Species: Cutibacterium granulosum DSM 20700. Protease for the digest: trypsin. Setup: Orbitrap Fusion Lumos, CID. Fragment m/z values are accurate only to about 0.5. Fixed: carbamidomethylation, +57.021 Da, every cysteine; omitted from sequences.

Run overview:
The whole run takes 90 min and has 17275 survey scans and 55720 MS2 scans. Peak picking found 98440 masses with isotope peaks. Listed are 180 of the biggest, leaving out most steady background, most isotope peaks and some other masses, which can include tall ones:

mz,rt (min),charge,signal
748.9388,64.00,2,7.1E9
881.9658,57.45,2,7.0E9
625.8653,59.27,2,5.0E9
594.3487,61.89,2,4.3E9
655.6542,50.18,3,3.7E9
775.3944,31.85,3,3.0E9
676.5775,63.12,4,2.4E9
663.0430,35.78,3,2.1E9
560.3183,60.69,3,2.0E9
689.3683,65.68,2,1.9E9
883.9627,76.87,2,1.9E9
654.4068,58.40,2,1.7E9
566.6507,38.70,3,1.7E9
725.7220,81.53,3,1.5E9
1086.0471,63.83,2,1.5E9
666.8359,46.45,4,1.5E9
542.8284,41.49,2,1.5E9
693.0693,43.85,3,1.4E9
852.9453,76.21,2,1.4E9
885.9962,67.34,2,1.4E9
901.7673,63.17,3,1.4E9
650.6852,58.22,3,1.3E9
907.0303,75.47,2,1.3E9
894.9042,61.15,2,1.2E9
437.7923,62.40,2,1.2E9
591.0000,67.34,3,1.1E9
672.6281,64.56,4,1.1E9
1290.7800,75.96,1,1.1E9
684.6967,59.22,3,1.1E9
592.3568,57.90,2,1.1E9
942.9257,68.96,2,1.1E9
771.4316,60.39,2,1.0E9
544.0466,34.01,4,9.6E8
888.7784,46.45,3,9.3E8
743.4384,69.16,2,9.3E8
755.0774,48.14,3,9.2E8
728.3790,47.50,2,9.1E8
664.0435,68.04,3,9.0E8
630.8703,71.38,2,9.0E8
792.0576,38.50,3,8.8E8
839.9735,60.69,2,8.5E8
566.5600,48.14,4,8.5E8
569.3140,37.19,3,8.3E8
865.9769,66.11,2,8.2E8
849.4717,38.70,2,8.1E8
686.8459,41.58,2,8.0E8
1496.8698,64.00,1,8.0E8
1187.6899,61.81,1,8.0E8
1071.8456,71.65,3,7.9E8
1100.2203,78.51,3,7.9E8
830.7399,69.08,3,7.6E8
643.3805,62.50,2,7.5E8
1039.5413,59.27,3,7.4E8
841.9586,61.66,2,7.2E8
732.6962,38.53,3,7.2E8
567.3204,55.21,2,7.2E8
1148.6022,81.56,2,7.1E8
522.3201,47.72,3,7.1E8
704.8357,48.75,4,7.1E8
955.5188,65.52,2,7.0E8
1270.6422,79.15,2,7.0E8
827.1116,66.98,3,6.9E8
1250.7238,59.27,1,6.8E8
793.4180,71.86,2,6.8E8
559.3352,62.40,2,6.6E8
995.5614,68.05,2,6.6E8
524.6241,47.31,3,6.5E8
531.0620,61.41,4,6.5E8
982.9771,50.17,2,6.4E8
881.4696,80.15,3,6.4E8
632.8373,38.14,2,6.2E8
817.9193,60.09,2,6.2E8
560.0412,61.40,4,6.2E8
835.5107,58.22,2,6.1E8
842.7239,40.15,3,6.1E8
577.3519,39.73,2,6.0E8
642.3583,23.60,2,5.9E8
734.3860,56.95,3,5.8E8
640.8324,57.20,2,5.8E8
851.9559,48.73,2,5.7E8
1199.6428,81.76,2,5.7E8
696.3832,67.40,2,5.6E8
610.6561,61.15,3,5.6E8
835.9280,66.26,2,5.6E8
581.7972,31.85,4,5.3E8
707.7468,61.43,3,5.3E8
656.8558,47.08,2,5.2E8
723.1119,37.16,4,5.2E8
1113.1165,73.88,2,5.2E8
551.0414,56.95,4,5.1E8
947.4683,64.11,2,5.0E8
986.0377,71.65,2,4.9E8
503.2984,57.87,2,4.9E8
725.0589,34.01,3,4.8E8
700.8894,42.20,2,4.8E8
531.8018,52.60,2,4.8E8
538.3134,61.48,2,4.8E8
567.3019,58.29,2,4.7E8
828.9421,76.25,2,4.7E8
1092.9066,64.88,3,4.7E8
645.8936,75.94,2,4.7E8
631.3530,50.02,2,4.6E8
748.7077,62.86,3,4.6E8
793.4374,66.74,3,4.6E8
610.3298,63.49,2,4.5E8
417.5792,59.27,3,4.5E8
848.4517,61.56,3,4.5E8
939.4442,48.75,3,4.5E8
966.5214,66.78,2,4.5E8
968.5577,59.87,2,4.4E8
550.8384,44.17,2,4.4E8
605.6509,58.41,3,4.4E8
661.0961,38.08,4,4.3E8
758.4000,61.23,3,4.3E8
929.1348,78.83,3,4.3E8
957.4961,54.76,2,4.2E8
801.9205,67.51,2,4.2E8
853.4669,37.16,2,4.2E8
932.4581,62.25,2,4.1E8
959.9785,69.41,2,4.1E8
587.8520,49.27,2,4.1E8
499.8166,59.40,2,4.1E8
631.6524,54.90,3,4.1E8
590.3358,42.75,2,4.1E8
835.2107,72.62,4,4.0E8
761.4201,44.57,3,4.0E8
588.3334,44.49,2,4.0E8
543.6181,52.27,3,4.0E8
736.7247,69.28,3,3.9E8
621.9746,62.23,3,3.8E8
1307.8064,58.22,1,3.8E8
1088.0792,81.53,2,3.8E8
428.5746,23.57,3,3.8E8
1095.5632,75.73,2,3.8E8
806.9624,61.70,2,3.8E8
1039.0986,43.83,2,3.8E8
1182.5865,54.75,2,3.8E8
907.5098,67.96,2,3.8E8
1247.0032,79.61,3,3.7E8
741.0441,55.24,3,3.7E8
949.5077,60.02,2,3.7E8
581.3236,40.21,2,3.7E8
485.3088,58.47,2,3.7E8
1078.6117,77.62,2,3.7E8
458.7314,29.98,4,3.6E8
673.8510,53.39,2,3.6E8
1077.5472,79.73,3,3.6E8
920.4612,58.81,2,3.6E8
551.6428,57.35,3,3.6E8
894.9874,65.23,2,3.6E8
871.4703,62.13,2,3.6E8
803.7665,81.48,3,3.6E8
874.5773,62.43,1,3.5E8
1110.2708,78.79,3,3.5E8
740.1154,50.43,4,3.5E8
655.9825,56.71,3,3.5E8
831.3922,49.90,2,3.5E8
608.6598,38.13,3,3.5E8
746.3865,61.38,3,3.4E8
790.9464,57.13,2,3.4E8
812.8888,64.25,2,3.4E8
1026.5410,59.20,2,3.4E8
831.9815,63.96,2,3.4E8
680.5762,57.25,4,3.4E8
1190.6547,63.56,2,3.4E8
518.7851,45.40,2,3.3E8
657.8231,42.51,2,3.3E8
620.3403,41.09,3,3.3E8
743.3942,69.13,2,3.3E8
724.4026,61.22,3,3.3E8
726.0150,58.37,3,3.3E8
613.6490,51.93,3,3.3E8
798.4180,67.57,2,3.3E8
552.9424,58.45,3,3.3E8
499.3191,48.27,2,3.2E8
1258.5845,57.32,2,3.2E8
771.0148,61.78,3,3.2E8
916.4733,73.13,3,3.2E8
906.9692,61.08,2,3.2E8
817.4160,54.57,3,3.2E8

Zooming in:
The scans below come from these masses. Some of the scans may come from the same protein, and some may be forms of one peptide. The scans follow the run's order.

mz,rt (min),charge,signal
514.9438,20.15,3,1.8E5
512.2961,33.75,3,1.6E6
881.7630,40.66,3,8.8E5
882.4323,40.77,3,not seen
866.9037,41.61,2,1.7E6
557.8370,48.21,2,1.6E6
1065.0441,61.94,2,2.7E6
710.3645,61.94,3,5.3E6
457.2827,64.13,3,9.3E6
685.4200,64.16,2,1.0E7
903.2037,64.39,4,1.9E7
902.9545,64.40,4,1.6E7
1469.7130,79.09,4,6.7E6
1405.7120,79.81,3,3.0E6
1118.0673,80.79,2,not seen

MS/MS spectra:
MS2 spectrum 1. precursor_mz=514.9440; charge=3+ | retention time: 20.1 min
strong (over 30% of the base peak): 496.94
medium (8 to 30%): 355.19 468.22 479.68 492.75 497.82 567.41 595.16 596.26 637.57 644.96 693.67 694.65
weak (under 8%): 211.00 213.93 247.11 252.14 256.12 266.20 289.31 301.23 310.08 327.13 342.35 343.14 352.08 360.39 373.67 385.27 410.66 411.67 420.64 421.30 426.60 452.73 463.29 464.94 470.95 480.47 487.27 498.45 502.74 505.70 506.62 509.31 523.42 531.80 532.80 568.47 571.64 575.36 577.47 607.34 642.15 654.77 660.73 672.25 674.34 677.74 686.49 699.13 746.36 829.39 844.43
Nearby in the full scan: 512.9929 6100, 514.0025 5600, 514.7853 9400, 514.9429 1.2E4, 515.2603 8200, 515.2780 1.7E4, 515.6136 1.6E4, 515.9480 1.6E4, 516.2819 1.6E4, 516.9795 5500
Suggested sequence: no confident match

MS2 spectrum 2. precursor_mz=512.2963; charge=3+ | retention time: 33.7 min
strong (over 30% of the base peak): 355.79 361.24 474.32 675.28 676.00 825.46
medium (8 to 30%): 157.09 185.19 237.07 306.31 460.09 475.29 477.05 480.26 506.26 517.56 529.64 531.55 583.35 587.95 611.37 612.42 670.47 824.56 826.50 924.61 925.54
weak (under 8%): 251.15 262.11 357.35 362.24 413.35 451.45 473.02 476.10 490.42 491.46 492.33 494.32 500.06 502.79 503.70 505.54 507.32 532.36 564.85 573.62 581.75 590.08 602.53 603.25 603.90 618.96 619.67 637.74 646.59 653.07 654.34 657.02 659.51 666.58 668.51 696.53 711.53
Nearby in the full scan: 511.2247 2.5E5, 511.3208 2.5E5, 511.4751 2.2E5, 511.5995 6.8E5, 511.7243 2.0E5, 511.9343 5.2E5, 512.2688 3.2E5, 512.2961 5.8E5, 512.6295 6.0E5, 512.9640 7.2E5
Suggested sequence: LSRPELEVHLVSR
Confidence: 0.99
Runners-up: none in contention
From: Uncharacterized protein (H641_08185, U1GB52)
Assigned peaks: 474.32 [y4+] | 825.46 [b7+] | 361.24 [y3+] | 355.79 [y6++] | 531.55 [b9++] | 611.37 [y5+] | 306.31 [y5++] | 924.61 [b8+] | 506.26 [precursor-H2O+++] | 477.05 [y8++] | 587.95 [b10++] | 475.29 [y4+ 13C] | 826.50 [b7+ 13C] | 157.09 [y1-H2O+] | 925.54 [b8+ 13C] | 583.35 [b5+] | 612.42 [y5+ 13C] | 413.35 [b7++] | 696.53 [b6+] | 362.24 [y3+ 13C] | 357.35 [b3+] | 711.53 [y12++] | 590.08 [y10++] | 262.11 [y2+]

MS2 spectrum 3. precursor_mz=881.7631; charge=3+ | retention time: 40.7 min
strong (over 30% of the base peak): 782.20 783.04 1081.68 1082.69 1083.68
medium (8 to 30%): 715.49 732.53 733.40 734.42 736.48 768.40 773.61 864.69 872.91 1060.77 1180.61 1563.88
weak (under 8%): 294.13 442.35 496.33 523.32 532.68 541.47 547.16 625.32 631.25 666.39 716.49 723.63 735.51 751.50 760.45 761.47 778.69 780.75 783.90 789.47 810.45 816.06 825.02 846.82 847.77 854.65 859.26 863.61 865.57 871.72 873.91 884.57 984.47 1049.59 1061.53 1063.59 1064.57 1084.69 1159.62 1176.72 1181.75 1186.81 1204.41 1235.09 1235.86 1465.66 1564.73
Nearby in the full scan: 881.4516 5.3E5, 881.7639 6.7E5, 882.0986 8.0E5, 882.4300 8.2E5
Suggested sequence: HRPGPENMEWTQVPTPAPASGEVR
Confidence: 0.90
Runners-up: none in contention
From: NAD(P)H-quinone oxidoreductase (L860_09015, A0A9X5LSX5)
Assigned peaks: 1081.68 [y11+] | 782.20 [b13++] | 1082.69 [y11+ 13C] | 732.53 [b12++] | 768.40 [y8-H2O+] | 715.49 [y7+] | 1180.61 [y12+] | 1063.59 [y11-H2O+] | 1235.09 [b23++] | 294.13 [b2+] | 1181.75 [y12+ 13C] | 541.47 [y11++] | 716.49 [y7+ 13C] | 984.47 [y10+] | 1064.57 [y11-H2O+ 13C]

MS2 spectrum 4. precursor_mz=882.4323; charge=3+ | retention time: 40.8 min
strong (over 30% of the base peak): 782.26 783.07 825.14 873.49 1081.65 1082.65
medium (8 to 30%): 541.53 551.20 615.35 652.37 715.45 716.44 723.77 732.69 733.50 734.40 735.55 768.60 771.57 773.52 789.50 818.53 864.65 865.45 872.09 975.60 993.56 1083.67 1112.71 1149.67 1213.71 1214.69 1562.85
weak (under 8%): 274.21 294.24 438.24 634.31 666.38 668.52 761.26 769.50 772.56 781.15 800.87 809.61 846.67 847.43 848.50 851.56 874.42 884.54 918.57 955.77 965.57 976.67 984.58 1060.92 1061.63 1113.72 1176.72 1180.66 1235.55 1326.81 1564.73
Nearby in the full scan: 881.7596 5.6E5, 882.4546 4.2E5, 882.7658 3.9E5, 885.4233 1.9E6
Suggested sequence: HRPGPEN[+0.9840]MEWTQVPTPAPASGEVR with an M+1 precursor
Confidence: 0.65
Runners-up: HRPGPENMEWTQVPTPAPASGEVR with an M+2 precursor, probability 0.20; HRPGPENMEWTQ[+0.9840]VPTPAPASGEVR with an M+1 precursor, probability 0.05
From: NAD(P)H-quinone oxidoreductase (L860_09015, A0A9X5LSX5)
Assigned peaks for the first candidate: 782.26 [b13++] | 1081.65 [y11+] | 1082.65 [y11+ 13C] | 732.69 [b12++] | 1112.71 [b21-H2O++] | 715.45 [y7+] | 768.60 [y8-H2O+] | 789.50 [b7+] | 773.52 [b13-H2O++] | 541.53 [y11++] | 965.57 [b17++] | 1180.66 [y12+] | 984.58 [y10+] | 294.24 [b2+] | 1235.55 [b10+]

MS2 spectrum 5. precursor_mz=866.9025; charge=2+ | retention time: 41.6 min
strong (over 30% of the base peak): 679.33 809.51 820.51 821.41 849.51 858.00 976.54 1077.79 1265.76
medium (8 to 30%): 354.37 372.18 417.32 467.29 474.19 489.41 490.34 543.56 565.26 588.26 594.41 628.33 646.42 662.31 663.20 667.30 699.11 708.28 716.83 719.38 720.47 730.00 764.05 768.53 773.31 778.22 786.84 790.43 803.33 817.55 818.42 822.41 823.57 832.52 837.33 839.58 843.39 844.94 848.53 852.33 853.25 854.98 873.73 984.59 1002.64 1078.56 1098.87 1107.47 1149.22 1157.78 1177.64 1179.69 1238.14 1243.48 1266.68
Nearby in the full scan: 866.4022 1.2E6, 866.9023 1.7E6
Suggested sequence: unknown

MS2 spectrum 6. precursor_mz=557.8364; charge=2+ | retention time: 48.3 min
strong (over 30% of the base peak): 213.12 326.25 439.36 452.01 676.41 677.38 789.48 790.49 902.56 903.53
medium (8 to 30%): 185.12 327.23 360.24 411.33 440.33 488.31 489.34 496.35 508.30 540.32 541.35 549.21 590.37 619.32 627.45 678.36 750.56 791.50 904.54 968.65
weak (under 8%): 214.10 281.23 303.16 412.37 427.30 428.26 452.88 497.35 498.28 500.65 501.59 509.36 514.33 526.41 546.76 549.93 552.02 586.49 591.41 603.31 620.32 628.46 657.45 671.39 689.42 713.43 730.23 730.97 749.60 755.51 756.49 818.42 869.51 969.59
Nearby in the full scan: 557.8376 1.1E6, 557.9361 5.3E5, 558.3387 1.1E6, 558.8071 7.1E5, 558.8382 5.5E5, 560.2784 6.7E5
Suggested sequence: LVIIGMQGGVK
Confidence: 0.99
Runners-up: none in contention
From: NAD(P)H-quinone oxidoreductase (L860_09015, A0A9X5LSX5)
Assigned peaks: 676.41 [y7+] | 902.56 [y9+] | 789.48 [y8+] | 213.12 [b2+] | 326.25 [b3+] | 452.01 [y9++] | 439.36 [b4+] | 677.38 [y7+ 13C] | 790.49 [y8+ 13C] | 185.12 [a2+] | 619.32 [y6+] | 411.33 [a4+] | 496.35 [b5+] | 627.45 [b6+] | 488.31 [y5+] | 360.24 [y4+] | 968.65 [b10+] | 440.33 [b4+ 13C] | 620.32 [y6+ 13C] | 969.59 [b10+ 13C] | 497.35 [b5+ 13C] | 755.51 [b7+] | 869.51 [b9+] | 628.46 [b6+ 13C] | 303.16 [y3+]

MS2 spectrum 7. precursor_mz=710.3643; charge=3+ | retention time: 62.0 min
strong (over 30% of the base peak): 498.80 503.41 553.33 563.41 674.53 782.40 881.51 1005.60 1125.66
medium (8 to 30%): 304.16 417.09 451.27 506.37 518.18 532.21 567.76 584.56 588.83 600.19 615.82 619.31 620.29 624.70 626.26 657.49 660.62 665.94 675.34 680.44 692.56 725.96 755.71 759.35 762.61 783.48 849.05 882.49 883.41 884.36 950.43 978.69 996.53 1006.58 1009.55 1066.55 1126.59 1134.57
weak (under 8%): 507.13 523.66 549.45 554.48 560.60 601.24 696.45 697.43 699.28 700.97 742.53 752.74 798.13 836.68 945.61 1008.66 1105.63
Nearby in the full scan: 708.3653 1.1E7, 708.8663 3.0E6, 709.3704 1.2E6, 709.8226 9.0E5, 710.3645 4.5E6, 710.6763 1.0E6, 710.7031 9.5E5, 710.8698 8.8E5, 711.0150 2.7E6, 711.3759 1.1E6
Suggested sequence: TNHSWPLNIGQVYTTLER
Confidence: 0.99
Runners-up: none in contention
From: Transcriptional regulator (H641_04037, U1FBZ4)
Assigned peaks: 782.40 [y6+] | 1005.60 [y17-H2O++] | 674.53 [b12++] | 881.51 [y7+] | 624.70 [b11++] | 783.48 [y6+ 13C] | 619.31 [y5+] | 518.18 [y4+] | 1066.55 [y9+] | 1009.55 [y8+] | 950.43 [b8+] | 626.26 [b5+] | 304.16 [y2+] | 532.21 [b9++] | 620.29 [y5+ 13C] | 882.49 [y7+ 13C] | 615.82 [b11-H2O++] | 836.68 [y14-H2O++] | 752.74 [y13++]

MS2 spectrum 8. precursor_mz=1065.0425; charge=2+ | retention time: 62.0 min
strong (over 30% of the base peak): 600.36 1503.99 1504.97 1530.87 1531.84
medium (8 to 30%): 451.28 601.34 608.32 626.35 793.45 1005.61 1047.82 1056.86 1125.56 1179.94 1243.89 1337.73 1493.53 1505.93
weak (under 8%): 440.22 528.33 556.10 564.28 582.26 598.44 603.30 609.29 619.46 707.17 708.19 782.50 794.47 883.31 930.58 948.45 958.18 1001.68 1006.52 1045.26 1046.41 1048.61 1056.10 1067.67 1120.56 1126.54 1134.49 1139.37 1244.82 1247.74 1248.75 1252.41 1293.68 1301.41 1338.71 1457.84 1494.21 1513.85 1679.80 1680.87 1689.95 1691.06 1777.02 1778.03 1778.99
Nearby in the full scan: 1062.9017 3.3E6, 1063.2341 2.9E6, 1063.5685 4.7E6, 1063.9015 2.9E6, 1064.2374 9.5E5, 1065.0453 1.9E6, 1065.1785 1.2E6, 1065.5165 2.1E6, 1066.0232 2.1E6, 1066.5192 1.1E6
The same neutral mass as scan 7, in a different charge state and at about the same time. Shared peaks include that scan's b5+, y5+ and y6+.
Suggested sequence: TNHSWPLNIGQVYTTLER
Confidence: 0.99
Runners-up: none in contention
From: Transcriptional regulator (H641_04037, U1FBZ4)
Assigned peaks: 1504.97 [y13+ 13C] | 1503.99 [y13+] | 1005.61 [y17-H2O++] | 626.35 [b5+] | 608.32 [b5-H2O+] | 1179.94 [y10+] | 782.50 [y6+] | 1056.10 [precursor-H2O++] | 1691.06 [y14+ 13C] | 1689.95 [y14+] | 440.22 [b4+] | 1248.75 [b11+] | 1293.68 [y11+] | 619.46 [y5+] | 1120.56 [b10+] | 1777.02 [y15+] | 598.44 [a5+]

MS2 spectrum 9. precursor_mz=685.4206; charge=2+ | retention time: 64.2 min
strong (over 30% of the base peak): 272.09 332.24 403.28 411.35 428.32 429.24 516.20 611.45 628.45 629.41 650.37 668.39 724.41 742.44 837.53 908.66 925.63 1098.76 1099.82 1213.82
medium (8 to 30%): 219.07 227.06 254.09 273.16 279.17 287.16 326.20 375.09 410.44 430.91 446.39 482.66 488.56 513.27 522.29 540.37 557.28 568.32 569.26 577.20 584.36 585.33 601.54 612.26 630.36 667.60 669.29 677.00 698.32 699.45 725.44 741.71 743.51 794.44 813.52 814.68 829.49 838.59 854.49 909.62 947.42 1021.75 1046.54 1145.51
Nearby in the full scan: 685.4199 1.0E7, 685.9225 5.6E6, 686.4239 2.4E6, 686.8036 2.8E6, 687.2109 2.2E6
Suggested sequence: FAILALLAERPR
Confidence: 0.99
Runners-up: none in contention
From: Transcriptional regulator (H641_04037, U1FBZ4)
Assigned peaks: 428.32 [y3+] | 629.41 [b6+] | 272.09 [y2+] | 611.45 [b6-H2O+ or y5-NH3+] | 628.45 [y5+] | 516.20 [b5+] | 332.24 [b3+] | 429.24 [y3+ 13C] | 925.63 [y8+] | 742.44 [b7+] | 1098.76 [b10+] | 1021.75 [y9-NH3+] | 557.28 [y4+] | 741.71 [y6+] | 540.37 [y4-NH3+] | 410.44 [y3-H2O+] | 854.49 [y7+] | 813.52 [b8+] | 219.07 [b2+] | 630.36 [b6+ 13C]

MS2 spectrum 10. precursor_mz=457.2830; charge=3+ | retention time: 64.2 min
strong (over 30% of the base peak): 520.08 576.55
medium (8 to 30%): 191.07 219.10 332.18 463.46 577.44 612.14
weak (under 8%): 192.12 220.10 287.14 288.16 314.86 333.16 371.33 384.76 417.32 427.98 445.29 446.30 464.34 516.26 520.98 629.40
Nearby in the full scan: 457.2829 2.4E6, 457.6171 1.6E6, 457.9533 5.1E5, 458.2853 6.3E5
Same neutral mass as scan 9, in a different charge state and at about the same time. Recurring here: that scan's b2+, b3+, b5+ and b6+.
Suggested sequence: FAILALLAERPR
Confidence: 0.99
Runners-up: none in contention
From: Transcriptional regulator (H641_04037, U1FBZ4)
Assigned peaks: 576.55 [y10++] | 520.08 [y9++] | 219.10 [b2+] | 463.46 [y8++] | 191.07 [a2+] | 612.14 [y11++] | 332.18 [b3+] | 427.98 [y7++] | 445.29 [b4+] | 384.76 [y10+++] | 516.26 [b5+] | 446.30 [b4+ 13C] | 629.40 [b6+]

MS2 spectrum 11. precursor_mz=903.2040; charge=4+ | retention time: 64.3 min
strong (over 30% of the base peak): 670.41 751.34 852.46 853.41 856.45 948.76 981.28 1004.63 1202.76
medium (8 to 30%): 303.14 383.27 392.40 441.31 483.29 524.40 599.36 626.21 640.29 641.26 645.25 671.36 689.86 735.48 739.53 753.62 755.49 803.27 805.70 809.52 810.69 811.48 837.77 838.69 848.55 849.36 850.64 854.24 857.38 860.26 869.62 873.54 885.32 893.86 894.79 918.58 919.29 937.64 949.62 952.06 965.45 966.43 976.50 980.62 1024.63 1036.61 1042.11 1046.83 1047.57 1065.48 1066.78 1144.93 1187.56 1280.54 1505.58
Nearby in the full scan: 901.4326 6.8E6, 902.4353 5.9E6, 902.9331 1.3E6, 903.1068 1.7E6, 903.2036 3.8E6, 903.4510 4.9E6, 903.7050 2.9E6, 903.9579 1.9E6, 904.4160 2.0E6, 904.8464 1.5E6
Suggested sequence: LVEEQAWPMYASGQIKPAPVETFALPDAADAHR with an M+1 precursor
Confidence: 0.90
Runners-up: none in contention
From: NAD(P)H-quinone oxidoreductase (L860_09015, A0A9X5LSX5)
Assigned peaks: 852.46 [y8+] | 856.45 [b7+] | 853.41 [y8+ 13C] | 670.41 [b6+] | 1004.63 [y28+++] | 599.36 [b5+] | 805.70 [y15++] | 383.27 [y3+] | 1036.61 [y10+] | 755.49 [y7+] | 857.38 [b7+ 13C] | 640.29 [y6+] | 965.45 [y9+] | 671.36 [b6+ 13C] | 483.29 [y9++] | 735.48 [y21+++] | 966.43 [y9+ 13C]

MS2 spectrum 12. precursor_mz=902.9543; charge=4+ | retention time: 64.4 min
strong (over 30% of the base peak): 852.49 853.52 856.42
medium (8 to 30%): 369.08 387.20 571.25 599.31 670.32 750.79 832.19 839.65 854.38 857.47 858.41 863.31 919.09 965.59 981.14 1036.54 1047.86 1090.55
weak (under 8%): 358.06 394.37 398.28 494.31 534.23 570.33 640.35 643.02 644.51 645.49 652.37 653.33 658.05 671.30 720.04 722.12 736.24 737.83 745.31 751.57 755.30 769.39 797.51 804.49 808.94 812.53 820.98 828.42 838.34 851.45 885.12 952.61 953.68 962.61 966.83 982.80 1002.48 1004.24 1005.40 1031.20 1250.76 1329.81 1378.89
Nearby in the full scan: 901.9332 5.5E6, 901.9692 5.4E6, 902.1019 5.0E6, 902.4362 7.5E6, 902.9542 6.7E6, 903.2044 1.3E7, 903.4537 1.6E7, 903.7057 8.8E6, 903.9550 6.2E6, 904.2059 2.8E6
Suggested sequence: LVEEQAWPMYASGQIKPAPVETFALPDAADAHR
Confidence: 0.90
Runners-up: none in contention
From: NAD(P)H-quinone oxidoreductase (L860_09015, A0A9X5LSX5)
Assigned peaks: 852.49 [y8+] | 853.52 [y8+ 13C] | 856.42 [b7+] | 670.32 [b6+] | 965.59 [y9+] | 857.47 [b7+ 13C] | 599.31 [b5+] | 571.25 [a5+] | 1036.54 [y10+] | 653.33 [b6-NH3+] | 671.30 [b6+ 13C] | 838.34 [b7-H2O+] | 640.35 [y6+] | 652.37 [b6-H2O+] | 828.42 [a7+] | 755.30 [y7+]

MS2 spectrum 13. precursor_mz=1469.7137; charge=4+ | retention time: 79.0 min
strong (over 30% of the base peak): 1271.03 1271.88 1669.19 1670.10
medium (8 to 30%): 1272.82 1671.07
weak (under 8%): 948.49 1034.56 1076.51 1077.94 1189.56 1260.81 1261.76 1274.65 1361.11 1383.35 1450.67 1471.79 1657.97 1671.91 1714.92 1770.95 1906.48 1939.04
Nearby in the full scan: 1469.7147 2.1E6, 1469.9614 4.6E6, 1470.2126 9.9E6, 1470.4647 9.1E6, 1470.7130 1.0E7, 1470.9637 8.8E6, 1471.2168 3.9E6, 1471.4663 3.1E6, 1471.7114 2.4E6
Suggested sequence: no confident match

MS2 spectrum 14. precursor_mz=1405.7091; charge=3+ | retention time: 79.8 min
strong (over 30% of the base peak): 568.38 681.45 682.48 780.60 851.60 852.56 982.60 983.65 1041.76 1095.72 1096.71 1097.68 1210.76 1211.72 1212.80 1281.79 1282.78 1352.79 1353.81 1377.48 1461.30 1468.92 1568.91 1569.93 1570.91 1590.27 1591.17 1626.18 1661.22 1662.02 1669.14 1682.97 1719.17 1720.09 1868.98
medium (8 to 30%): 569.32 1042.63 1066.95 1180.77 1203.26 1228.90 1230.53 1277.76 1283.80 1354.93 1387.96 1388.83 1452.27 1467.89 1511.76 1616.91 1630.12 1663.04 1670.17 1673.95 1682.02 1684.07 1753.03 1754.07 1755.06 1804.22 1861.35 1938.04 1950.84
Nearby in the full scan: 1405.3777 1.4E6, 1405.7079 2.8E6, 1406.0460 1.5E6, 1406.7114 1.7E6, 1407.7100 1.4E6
Suggested sequence: no confident match

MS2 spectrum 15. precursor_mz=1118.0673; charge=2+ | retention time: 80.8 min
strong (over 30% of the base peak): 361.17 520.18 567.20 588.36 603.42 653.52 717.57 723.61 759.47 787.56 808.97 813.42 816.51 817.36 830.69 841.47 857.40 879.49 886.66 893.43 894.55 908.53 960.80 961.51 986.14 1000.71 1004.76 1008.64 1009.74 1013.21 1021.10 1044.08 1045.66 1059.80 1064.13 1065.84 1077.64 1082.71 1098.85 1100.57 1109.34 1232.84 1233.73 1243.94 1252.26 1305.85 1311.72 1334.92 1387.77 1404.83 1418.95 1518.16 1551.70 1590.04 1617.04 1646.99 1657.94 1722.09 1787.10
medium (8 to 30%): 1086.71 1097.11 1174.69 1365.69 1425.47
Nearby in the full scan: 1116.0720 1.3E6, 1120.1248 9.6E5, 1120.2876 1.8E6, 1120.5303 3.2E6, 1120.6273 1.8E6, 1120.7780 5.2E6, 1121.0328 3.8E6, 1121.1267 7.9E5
Suggested sequence: no confident match

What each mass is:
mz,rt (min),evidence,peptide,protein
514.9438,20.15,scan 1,unlabelled,-
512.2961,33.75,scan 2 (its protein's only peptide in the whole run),LSRPELEVHLVSR,Uncharacterized protein (U1GB52) (rests on one peptide)
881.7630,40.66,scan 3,HRPGPENMEWTQVPTPAPASGEVR,NAD(P)H-quinone oxidoreductase (A0A9X5LSX5)
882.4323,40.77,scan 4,HRPGPEN[+0.9840]MEWTQVPTPAPASGEVR with an M+1 precursor (uncertain),NAD(P)H-quinone oxidoreductase (A0A9X5LSX5)
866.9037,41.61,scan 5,unlabelled,-
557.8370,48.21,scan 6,LVIIGMQGGVK,NAD(P)H-quinone oxidoreductase (A0A9X5LSX5)
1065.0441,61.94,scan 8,TNHSWPLNIGQVYTTLER,Transcriptional regulator (U1FBZ4)
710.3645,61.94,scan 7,TNHSWPLNIGQVYTTLER,Transcriptional regulator (U1FBZ4)
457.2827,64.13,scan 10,FAILALLAERPR,Transcriptional regulator (U1FBZ4)
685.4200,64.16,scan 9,FAILALLAERPR,Transcriptional regulator (U1FBZ4)
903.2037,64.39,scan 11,LVEEQAWPMYASGQIKPAPVETFALPDAADAHR with an M+1 precursor,NAD(P)H-quinone oxidoreductase (A0A9X5LSX5)
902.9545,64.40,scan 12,LVEEQAWPMYASGQIKPAPVETFALPDAADAHR,NAD(P)H-quinone oxidoreductase (A0A9X5LSX5)
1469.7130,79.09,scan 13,unlabelled,-
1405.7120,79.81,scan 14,unlabelled,-
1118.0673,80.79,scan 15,unlabelled,-

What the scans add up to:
- Scans 3, 4, 6, 11 and 12: 3 peptides of NAD(P)H-quinone oxidoreductase (L860_09015, A0A9X5LSX5). These scans cover residues 18-41, 242-252 and 286-318 of its 333 residues.
- Scans 7, 8, 9 and 10: 2 peptides of Transcriptional regulator (H641_04037, U1FBZ4). These scans cover residues 5-16 and 29-46 of its 190 residues.